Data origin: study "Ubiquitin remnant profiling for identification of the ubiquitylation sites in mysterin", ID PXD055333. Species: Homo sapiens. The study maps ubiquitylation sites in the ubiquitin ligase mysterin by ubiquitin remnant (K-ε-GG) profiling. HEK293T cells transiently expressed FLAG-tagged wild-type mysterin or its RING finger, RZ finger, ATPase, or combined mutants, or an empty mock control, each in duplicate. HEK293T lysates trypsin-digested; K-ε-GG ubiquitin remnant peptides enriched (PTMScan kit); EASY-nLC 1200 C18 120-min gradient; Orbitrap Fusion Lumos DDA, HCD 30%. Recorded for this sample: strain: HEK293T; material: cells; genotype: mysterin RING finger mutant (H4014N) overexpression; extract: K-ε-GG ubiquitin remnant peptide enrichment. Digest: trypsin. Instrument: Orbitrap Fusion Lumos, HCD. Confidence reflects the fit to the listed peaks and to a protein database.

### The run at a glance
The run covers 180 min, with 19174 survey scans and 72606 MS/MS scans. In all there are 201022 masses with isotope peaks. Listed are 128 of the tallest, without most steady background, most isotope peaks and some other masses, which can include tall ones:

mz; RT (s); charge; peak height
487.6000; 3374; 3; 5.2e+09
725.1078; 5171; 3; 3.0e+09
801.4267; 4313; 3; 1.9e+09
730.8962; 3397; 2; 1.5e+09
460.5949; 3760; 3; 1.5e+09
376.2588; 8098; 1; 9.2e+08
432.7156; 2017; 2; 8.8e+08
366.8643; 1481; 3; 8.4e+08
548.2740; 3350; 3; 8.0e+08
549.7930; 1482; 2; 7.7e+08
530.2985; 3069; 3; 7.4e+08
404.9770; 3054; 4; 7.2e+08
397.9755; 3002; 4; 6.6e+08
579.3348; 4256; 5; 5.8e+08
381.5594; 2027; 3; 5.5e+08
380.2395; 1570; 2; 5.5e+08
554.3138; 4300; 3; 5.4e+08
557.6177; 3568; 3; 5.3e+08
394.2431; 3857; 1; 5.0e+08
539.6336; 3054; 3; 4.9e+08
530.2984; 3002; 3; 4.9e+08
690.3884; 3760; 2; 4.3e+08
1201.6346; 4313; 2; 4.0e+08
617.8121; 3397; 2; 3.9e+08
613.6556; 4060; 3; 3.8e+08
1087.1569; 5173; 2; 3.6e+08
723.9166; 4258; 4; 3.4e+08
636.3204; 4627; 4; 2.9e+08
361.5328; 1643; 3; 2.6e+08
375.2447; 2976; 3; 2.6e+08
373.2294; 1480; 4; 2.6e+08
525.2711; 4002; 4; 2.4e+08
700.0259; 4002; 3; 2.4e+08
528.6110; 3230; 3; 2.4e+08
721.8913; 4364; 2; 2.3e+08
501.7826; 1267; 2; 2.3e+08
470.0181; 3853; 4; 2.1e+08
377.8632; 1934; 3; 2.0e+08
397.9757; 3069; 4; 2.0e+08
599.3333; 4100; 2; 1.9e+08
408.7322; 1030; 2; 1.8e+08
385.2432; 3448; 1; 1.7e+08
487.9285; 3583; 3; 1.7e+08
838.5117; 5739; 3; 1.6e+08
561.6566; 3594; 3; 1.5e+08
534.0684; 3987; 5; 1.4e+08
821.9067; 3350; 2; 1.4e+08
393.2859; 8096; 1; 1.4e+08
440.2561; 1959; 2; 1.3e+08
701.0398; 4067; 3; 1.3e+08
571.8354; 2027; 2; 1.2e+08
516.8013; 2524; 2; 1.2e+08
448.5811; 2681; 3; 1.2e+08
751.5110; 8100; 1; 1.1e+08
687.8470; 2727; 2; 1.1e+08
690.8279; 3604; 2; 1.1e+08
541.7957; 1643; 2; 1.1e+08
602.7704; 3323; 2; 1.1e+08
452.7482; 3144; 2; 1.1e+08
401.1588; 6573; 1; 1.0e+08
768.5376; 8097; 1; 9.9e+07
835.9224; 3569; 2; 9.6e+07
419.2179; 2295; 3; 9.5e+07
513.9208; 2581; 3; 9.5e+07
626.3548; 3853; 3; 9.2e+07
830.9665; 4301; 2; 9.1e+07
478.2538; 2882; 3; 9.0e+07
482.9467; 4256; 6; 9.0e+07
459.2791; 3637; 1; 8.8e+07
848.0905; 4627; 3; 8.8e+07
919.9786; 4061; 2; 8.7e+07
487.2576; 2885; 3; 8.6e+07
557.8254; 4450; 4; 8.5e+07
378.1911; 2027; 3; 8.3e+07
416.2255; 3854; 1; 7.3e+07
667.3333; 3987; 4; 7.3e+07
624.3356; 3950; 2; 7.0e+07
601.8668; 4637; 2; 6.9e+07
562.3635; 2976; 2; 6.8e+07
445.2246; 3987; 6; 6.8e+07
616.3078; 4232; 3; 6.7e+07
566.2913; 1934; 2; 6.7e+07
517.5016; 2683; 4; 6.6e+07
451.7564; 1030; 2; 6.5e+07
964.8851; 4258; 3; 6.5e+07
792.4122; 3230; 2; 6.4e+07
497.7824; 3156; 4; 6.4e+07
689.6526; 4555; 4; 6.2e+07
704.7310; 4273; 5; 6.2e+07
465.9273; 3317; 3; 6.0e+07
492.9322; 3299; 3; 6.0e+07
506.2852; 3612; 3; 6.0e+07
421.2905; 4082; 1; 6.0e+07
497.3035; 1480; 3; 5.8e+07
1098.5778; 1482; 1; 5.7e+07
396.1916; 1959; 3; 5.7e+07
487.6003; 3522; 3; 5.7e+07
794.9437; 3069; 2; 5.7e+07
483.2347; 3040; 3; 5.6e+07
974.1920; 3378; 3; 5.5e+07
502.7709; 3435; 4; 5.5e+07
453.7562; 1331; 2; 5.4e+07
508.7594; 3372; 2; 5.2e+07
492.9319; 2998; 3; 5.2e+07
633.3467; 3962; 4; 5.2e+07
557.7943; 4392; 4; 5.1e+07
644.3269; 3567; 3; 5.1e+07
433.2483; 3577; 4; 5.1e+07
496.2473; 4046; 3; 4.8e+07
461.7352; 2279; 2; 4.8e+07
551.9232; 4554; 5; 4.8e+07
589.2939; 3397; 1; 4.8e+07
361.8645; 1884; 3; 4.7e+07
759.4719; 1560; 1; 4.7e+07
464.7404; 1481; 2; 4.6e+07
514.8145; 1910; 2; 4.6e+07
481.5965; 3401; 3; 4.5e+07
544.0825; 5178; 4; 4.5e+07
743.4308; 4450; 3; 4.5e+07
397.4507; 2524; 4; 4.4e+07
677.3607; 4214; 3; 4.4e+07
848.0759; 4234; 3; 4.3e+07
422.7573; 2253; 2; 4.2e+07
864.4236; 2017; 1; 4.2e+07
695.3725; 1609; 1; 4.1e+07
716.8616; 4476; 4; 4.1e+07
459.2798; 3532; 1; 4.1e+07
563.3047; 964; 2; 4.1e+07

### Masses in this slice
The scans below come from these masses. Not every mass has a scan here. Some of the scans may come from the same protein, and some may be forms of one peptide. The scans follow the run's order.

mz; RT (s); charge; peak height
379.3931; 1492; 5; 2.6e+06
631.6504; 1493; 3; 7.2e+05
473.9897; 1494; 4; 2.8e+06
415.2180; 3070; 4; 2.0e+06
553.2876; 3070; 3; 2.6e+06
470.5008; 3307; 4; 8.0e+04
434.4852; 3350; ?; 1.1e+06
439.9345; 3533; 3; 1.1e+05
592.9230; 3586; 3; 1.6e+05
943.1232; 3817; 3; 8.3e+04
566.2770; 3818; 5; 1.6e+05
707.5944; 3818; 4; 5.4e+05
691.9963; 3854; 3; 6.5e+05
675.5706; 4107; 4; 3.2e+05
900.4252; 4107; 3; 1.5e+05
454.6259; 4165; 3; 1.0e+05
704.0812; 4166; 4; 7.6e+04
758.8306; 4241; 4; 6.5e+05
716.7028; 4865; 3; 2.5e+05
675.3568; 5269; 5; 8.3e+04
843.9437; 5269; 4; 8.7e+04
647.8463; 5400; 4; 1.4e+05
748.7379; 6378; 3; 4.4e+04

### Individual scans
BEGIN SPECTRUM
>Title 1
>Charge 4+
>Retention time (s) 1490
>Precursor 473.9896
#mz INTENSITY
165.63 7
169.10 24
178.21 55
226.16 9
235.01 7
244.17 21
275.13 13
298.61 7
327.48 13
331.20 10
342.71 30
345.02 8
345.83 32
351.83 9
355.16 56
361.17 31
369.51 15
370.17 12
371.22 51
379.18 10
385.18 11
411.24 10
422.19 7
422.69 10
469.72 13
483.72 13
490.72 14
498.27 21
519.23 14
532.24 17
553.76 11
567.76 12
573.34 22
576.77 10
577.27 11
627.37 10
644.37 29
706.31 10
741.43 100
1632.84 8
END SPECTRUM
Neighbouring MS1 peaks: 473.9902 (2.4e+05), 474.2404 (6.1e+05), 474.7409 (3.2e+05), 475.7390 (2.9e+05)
Likeliest peptide: PASESPHHHTAPAK[GG]SPK (99%)
From: Cystathionine beta-synthase (CBS, P35520)
Annotated peaks: b2 (169.10), y2-H2O (226.16), y2 (244.17), internal-HH (275.13), b9^3 (327.48), y3 (331.20), b10^3 (361.17), y6^2 (371.22), b4 (385.18), internal-PAK[GG] (411.24), b8^2 (422.19), b9^2 (490.72), internal-PAK[GG]S (498.27), b10-H2O^2 (532.24), b11-H2O^2 (567.76), y4 (573.34), b11^2 (576.77), y5 (644.37), b7 (706.31), y6 (741.43)

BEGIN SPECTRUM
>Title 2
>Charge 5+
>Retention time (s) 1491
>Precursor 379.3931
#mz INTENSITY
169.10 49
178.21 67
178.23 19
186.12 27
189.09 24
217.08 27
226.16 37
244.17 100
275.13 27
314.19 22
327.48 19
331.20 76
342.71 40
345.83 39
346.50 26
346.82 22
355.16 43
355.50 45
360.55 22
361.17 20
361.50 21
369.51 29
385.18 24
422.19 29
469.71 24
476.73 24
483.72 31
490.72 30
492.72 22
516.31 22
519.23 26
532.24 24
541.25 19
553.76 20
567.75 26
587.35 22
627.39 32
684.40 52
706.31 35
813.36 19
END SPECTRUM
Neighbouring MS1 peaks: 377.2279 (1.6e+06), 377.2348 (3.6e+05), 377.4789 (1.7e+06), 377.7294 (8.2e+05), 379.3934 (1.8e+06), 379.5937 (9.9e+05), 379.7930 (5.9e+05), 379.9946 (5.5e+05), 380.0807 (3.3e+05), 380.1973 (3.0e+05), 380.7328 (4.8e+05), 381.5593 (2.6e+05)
The same neutral mass as scan 1, in a different charge state and at about the same time. Shared peaks include scan 1's b4, b7, b8^2, b9^2, b9^3, b10^3, y2 and y3.
Likeliest peptide: PASESPHHHTAPAK[GG]SPK (99%)
From: Cystathionine beta-synthase (CBS, P35520)
Annotated peaks: b2 (169.10), y2-H2O (226.16), y2 (244.17), b9^3 (327.48), y3 (331.20), b10^3 (361.17), b10^3 iso1 (361.50), b4 (385.18), b8^2 (422.19), b9^2 (490.72), b10-H2O^2 (532.24), b10^2 (541.25), b11-H2O^2 (567.75), b7 (706.31)

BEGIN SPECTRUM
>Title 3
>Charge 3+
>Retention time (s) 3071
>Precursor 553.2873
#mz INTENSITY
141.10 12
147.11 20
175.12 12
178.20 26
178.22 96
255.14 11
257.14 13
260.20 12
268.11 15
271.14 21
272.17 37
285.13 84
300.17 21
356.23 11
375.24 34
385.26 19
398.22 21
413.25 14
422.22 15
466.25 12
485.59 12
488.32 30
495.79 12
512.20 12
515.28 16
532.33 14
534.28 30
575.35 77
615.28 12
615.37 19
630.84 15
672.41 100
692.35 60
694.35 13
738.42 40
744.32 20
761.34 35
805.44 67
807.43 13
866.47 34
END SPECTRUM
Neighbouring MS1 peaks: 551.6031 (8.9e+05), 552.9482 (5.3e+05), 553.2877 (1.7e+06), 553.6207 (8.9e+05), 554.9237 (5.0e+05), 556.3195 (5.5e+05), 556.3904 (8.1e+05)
Likeliest peptide: FHIGC[Carbamidomethyl]EK[GG]GGANLIK (99%)
From: Ubiquitin carboxyl-terminal hydrolase 9X (USP9X, Q93008)
Annotated peaks: y1 (147.11), a2 (257.14), y2 (260.20), b2 (285.13), b3 (398.22), b5 (615.28), y6 (615.37), y7 (672.41), b6 (744.32)

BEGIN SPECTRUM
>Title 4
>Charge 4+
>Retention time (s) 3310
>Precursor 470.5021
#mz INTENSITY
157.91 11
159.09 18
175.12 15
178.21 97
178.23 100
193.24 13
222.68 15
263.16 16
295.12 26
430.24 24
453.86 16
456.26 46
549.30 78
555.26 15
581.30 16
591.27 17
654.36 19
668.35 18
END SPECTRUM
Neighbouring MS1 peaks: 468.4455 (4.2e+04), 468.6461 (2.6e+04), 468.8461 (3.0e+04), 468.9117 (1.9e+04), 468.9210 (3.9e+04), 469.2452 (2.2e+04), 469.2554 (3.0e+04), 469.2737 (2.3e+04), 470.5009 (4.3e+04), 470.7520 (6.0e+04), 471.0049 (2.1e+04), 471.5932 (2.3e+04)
Likeliest peptide: EAK[GG]EPLWIRPDAPSR (80%)
From: Cystathionine beta-synthase (CBS, P35520), if the peptide is right
Annotated peaks: imm. W (159.09), y1 (175.12), y4 (430.24), y8^2 (456.26), y9^2 (549.30), y11^2 (654.36)

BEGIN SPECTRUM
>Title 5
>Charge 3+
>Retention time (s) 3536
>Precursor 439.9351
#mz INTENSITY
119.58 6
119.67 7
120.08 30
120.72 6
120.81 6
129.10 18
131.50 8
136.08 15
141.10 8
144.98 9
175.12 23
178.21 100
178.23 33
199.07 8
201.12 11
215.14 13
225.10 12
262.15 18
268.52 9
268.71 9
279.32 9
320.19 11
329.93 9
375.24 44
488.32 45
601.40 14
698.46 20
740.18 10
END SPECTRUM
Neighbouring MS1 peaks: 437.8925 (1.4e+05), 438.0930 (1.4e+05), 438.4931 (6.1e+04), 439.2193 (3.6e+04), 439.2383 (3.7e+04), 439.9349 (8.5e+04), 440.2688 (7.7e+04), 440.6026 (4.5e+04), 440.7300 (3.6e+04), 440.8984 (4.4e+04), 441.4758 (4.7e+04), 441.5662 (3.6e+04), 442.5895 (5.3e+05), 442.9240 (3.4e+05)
Likeliest peptide: ITK[GG]YPLLISR (99%)
From: Rho guanine nucleotide exchange factor 2 (ARHGEF2, Q92974)
Annotated peaks: imm. Y (136.08), y1 (175.12), b2 (215.14), y2 (262.15), y3 (375.24), y4 (488.32), y5 (601.40), y6 (698.46)

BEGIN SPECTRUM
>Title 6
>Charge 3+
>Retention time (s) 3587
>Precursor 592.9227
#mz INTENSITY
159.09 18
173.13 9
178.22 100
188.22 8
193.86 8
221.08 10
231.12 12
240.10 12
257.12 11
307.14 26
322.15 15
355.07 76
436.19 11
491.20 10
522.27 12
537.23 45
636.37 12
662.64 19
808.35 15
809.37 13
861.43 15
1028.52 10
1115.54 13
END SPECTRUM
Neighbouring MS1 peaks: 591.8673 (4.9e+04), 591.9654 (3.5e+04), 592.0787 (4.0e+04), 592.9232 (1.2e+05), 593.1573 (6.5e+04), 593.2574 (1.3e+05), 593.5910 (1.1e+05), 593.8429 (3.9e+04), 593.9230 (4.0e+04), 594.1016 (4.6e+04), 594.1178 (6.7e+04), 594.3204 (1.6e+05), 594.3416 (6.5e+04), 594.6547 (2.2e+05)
Likeliest peptide: WYK[GG]FDDGDVTEC[Carbamidomethyl]K (90%)
From: Ubiquitin carboxyl-terminal hydrolase 9X (USP9X, Q93008) (or a close relative)
Annotated peaks: imm. W (159.09), y2 (307.14), a2 (322.15), y3 (436.19), y4 (537.23), y7 (808.35)

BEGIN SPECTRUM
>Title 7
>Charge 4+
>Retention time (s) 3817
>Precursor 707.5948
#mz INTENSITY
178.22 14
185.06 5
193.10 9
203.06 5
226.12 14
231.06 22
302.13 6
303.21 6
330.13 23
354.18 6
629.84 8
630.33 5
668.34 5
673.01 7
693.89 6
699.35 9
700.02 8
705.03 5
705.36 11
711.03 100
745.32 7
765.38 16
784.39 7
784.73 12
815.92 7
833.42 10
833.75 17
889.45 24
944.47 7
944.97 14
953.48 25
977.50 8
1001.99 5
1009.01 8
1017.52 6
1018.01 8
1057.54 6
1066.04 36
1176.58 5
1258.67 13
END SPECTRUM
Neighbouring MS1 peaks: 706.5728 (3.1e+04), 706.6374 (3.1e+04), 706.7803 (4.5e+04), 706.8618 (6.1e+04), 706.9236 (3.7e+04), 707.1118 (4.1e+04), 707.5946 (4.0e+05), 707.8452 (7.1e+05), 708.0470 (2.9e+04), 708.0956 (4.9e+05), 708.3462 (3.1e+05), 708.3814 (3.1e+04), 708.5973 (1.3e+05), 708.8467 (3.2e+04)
Likeliest peptide: DDVFGYPQQFEDKPALSK[GG]TEDRK (98%)
From: Ubiquitin carboxyl-terminal hydrolase 9X (USP9X, Q93008)
Annotated peaks: a2 (203.06), internal-PQ (226.12), b2 (231.06), a3 (302.13), y2 (303.21), b3 (330.13), internal-PQQ (354.18), y10^2 (629.84), y11^2 (693.89), y17^3 (711.03), y18^3 (765.38), y19^3 (784.39), y19^3 iso1 (784.73), y13^2 (815.92), y20^3 (833.42), y20^3 iso1 (833.75), y14^2 (889.45), y15-H2O^2 (944.47), y15-NH3^2 (944.97), y15^2 (953.48), y7 (977.50), y16-NH3^2 (1009.01), y16^2 (1017.52), y16^2 iso1 (1018.01), y17^2 (1066.04), y10 (1258.67)

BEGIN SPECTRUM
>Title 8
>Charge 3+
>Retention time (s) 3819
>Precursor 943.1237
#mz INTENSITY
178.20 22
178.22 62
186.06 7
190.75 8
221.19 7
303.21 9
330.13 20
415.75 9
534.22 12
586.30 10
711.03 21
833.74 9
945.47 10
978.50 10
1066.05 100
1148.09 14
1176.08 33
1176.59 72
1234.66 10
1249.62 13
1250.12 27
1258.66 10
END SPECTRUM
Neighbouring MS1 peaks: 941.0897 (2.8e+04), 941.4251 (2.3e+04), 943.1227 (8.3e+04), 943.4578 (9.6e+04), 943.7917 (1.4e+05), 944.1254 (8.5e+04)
The same neutral mass as scan 7, in a different charge state and at about the same time. The peaks in common include scan 7's b3, y2, y10 and y17^2.
Likeliest peptide: DDVFGYPQQFEDKPALSK[GG]TEDRK (70%); alternatively DDVFGYPQQFEDK[GG]PALSKTEDRK (20%)
Localization is not certain.
From: Ubiquitin carboxyl-terminal hydrolase 9X (USP9X, Q93008)
Annotated peaks, taking the likeliest candidate: y2 (303.21), b3 (330.13), b5 (534.22), y17^2 (1066.05), y19^2 (1176.08), y19^2 iso1 (1176.59), y20^2 (1249.62), y20^2 iso1 (1250.12), y10 (1258.66)

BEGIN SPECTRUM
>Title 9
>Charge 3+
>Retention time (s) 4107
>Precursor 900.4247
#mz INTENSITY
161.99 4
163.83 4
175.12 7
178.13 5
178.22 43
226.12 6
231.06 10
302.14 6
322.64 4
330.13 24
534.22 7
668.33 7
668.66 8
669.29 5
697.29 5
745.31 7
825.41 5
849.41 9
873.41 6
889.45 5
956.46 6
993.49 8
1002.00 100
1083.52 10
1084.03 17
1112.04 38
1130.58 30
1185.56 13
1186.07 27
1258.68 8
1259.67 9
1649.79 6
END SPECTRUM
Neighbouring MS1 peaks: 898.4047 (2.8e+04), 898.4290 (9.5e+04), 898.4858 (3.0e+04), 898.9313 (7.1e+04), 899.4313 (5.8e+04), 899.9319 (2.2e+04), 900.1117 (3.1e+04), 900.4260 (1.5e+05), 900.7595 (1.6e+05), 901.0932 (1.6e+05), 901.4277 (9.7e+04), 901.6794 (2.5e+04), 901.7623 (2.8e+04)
Compared with scan 7, this peptide measures about 128.10 Da lighter. Shared peaks include that scan's b2 and b3. Moved by the same mass, divided by the ion's charge: that scan's y2 to 175.12 (y1 here), y7 to 849.41 (y6 here), y10 to 1130.58 (y9 here), y14^2 to 825.41 (y13^2 here), y15^2 to 889.45 (y14^2 here).
Likeliest peptide: DDVFGYPQQFEDKPALSK[GG]TEDR (99%)
From: Ubiquitin carboxyl-terminal hydrolase 9X (USP9X, Q93008)
Annotated peaks: y1 (175.12), internal-PQ (226.12), b2 (231.06), a3 (302.14), b3 (330.13), b5 (534.22), a6 (669.29), b6 (697.29), y13^2 (825.41), y6 (849.41), y14^2 (889.45), y16-NH3^2 (993.49), y16^2 (1002.00), y17^2 (1083.52), y18^2 (1112.04), y9 (1130.58), y19^2 (1185.56), y10 (1258.68), y10 iso1 (1259.67), y13 (1649.79)

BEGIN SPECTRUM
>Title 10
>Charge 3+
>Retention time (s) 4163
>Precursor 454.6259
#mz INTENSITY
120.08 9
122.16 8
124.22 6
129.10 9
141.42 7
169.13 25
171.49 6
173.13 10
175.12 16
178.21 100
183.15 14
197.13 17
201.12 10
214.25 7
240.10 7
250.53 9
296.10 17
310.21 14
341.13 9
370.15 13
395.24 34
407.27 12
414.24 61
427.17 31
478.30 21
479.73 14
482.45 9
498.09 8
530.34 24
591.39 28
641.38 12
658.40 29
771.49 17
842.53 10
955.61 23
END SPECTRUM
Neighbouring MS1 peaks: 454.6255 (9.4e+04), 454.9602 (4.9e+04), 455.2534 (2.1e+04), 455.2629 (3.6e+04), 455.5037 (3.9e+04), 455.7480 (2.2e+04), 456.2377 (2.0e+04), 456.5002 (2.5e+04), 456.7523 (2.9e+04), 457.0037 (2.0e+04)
Likeliest peptide: LPPVLAIQLK[GG]R (99%)
From: Ubiquitin carboxyl-terminal hydrolase 9X (USP9X, Q93008)
Annotated peaks: y1 (175.12), a2 (183.15), internal-PVL (310.21), b4 (407.27), y7^2 (478.30), y3 (530.34), b6 (591.39), y4-NH3 (641.38), y4 (658.40), y5 (771.49), y6 (842.53), y7 (955.61)

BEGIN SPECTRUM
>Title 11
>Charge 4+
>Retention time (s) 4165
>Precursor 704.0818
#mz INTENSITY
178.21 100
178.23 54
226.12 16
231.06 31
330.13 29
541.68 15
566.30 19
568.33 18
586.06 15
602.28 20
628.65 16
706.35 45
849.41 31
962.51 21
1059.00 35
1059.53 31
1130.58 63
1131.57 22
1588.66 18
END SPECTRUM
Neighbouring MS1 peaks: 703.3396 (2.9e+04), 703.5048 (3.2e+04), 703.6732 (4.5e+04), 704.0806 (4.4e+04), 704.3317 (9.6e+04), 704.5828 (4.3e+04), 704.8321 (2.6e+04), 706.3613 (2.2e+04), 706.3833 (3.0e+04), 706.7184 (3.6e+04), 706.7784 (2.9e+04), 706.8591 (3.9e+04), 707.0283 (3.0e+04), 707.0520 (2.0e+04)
Likeliest peptide: DDVFGYPQQFEDK[GG]PALSK[GG]TEDR (25%)
From: Ubiquitin carboxyl-terminal hydrolase 9X (USP9X, Q93008), if the peptide is right
Annotated peaks: b2 (231.06), b3 (330.13), y16^3 (706.35), y6 (849.41), y7 (962.51), y16^2 (1059.00), y9 (1130.58)

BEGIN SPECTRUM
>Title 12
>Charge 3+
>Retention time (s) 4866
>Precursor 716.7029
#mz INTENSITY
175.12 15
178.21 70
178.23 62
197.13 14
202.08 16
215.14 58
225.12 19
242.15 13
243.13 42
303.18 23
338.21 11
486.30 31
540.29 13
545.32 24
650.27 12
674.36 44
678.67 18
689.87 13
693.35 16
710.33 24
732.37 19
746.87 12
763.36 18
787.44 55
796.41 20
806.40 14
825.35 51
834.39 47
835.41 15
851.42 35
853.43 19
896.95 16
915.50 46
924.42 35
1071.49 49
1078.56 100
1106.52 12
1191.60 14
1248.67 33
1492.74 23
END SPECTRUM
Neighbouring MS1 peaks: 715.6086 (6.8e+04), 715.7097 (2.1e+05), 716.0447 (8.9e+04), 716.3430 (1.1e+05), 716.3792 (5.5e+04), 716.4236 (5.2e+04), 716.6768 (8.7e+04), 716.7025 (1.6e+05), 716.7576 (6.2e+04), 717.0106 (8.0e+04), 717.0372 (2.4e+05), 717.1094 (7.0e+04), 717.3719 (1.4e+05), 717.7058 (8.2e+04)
Likeliest peptide: ELLSNVDEGIYQLEK[GG]GAR (99%)
From: Rho guanine nucleotide exchange factor 2 (ARHGEF2, Q92974)
Annotated peaks: y1 (175.12), internal-SN (202.08), a2 (215.14), b2-H2O (225.12), internal-QL (242.15), b2 (243.13), y3 (303.18), b3-H2O (338.21), y4 (545.32), y5 (674.36), y12^2 (746.87), y6 (787.44), y13^2 (796.41), y14^2 (853.43), y15^2 (896.95), y7 (915.50), y8 (1078.56), y10 (1248.67), y12 (1492.74)

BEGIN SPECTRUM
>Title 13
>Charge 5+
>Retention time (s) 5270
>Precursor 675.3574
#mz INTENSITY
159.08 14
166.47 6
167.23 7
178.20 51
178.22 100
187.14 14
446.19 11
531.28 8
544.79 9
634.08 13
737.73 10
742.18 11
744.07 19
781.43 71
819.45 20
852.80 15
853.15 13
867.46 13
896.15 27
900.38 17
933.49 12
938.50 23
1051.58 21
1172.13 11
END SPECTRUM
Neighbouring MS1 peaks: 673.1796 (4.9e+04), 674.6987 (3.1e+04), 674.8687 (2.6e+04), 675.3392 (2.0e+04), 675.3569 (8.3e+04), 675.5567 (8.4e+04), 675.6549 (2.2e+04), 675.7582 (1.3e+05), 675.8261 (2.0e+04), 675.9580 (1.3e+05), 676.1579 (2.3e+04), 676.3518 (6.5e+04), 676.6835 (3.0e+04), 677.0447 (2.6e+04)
Likeliest peptide: TGETGIEETILEGHLGVTK[GG]ELLAFQTSEKK (60%)
From: Ubiquitin carboxyl-terminal hydrolase 9X (USP9X, Q93008), if the peptide is right
Annotated peaks: b2 (159.08), b5 (446.19), y20^3 (781.43), y22^3 (852.80), y7 (867.46), y8 (938.50), y9 (1051.58)

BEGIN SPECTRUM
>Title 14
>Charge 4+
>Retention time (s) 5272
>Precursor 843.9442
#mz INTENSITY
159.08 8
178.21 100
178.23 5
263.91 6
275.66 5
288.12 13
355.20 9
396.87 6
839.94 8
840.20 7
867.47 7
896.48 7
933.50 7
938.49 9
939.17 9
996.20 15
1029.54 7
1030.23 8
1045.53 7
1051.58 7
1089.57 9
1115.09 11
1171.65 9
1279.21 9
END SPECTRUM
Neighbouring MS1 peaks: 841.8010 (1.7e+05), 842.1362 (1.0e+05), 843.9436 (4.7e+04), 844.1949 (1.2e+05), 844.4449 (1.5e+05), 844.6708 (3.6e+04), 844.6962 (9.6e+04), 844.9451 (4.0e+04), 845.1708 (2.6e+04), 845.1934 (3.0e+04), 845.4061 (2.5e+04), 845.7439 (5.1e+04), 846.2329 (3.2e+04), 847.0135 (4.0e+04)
Likeliest peptide: TGETGIEETILEGHLGVTK[GG]ELLAFQTSEKK (60%)
From: Ubiquitin carboxyl-terminal hydrolase 9X (USP9X, Q93008), if the peptide is right
Annotated peaks: b2 (159.08), b3 (288.12), y7 (867.47), y8 (938.49), y9 (1051.58), y19^2 (1115.09), y20^2 (1171.65)

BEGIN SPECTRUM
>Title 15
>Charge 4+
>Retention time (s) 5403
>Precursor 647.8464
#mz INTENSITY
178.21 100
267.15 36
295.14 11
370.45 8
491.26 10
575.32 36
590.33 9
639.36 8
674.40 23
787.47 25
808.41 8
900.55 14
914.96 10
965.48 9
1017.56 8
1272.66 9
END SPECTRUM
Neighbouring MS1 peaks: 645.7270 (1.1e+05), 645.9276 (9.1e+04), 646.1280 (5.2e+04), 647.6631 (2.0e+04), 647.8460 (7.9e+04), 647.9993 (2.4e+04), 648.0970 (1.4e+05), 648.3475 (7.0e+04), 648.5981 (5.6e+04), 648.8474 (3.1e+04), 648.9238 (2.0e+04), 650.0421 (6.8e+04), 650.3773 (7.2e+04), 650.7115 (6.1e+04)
Likeliest peptide: FFEMIENHPLSTK[GG]LLVPSLMK (90%)
From: Ubiquitin conjugation factor E4 B (UBE4B, O95155)
Annotated peaks: a2 (267.15), b2 (295.14), y5 (575.32), y6 (674.40), y7 (787.47), y8 (900.55), y17^2 (1017.56)

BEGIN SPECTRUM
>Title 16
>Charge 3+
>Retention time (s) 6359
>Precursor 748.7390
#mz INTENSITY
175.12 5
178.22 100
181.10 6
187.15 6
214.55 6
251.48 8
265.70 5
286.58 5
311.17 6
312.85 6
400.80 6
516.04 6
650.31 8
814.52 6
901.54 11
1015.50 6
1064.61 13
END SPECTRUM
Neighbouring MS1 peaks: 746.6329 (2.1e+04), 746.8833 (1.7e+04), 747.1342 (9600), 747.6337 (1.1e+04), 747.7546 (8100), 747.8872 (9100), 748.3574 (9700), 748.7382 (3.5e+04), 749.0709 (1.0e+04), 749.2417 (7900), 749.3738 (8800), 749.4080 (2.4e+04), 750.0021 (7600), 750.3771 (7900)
Likeliest peptide: YQYAELGK[GG]LYSVVSQLIR (60%)
From: Ubiquitin carboxyl-terminal hydrolase 9X (USP9X, Q93008) (or a close relative), if the peptide is right
Annotated peaks: y1 (175.12), y7 (814.52), y8 (901.54), y9 (1064.61)

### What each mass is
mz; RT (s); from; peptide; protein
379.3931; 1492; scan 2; PASESPHHHTAPAK[GG]SPK; CBS
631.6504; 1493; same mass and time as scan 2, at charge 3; PASESPHHHTAPAK[GG]SPK; CBS
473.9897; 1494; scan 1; PASESPHHHTAPAK[GG]SPK; CBS
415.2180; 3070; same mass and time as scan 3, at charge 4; FHIGC[Carbamidomethyl]EK[GG]GGANLIK; USP9X
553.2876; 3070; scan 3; FHIGC[Carbamidomethyl]EK[GG]GGANLIK; USP9X
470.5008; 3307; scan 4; EAK[GG]EPLWIRPDAPSR (uncertain); CBS, if the peptide is right
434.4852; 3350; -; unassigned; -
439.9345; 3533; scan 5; ITK[GG]YPLLISR; ARHGEF2
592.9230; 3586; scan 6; WYK[GG]FDDGDVTEC[Carbamidomethyl]K; USP9X (or a close relative)
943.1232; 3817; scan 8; DDVFGYPQQFEDKPALSK[GG]TEDRK (site uncertain); USP9X
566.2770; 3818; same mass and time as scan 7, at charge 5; DDVFGYPQQFEDKPALSK[GG]TEDRK; USP9X
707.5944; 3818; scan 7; DDVFGYPQQFEDKPALSK[GG]TEDRK; USP9X
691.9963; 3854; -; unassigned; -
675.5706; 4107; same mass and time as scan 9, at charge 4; DDVFGYPQQFEDKPALSK[GG]TEDR; USP9X
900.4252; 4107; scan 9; DDVFGYPQQFEDKPALSK[GG]TEDR; USP9X
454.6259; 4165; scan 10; LPPVLAIQLK[GG]R; USP9X
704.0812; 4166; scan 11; DDVFGYPQQFEDK[GG]PALSK[GG]TEDR (only a guess); USP9X, if the peptide is right
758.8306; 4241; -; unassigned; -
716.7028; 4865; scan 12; ELLSNVDEGIYQLEK[GG]GAR; ARHGEF2
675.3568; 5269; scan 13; TGETGIEETILEGHLGVTK[GG]ELLAFQTSEKK (uncertain); USP9X, if the peptide is right
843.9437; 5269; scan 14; TGETGIEETILEGHLGVTK[GG]ELLAFQTSEKK (uncertain); USP9X, if the peptide is right
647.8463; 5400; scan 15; FFEMIENHPLSTK[GG]LLVPSLMK; UBE4B
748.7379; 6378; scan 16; YQYAELGK[GG]LYSVVSQLIR (uncertain); USP9X (or a close relative), if the peptide is right

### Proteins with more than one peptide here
- Scans 3, 6, 7, 8, 9 and 10: 5 peptides of Ubiquitin carboxyl-terminal hydrolase 9X (USP9X, Q93008). These scans cover residues 1447-1460, 1615-1637, 1789-1799 and 1897-1909 of its 2554 residues. 1 of the peptides could also come from a close relative. Scans 11, 13, 14 and 16 may belong here too.
- Scans 5 and 12: 2 peptides of Rho guanine nucleotide exchange factor 2 (ARHGEF2, Q92974). These scans cover residues 391-400 and 424-441 of its 986 residues.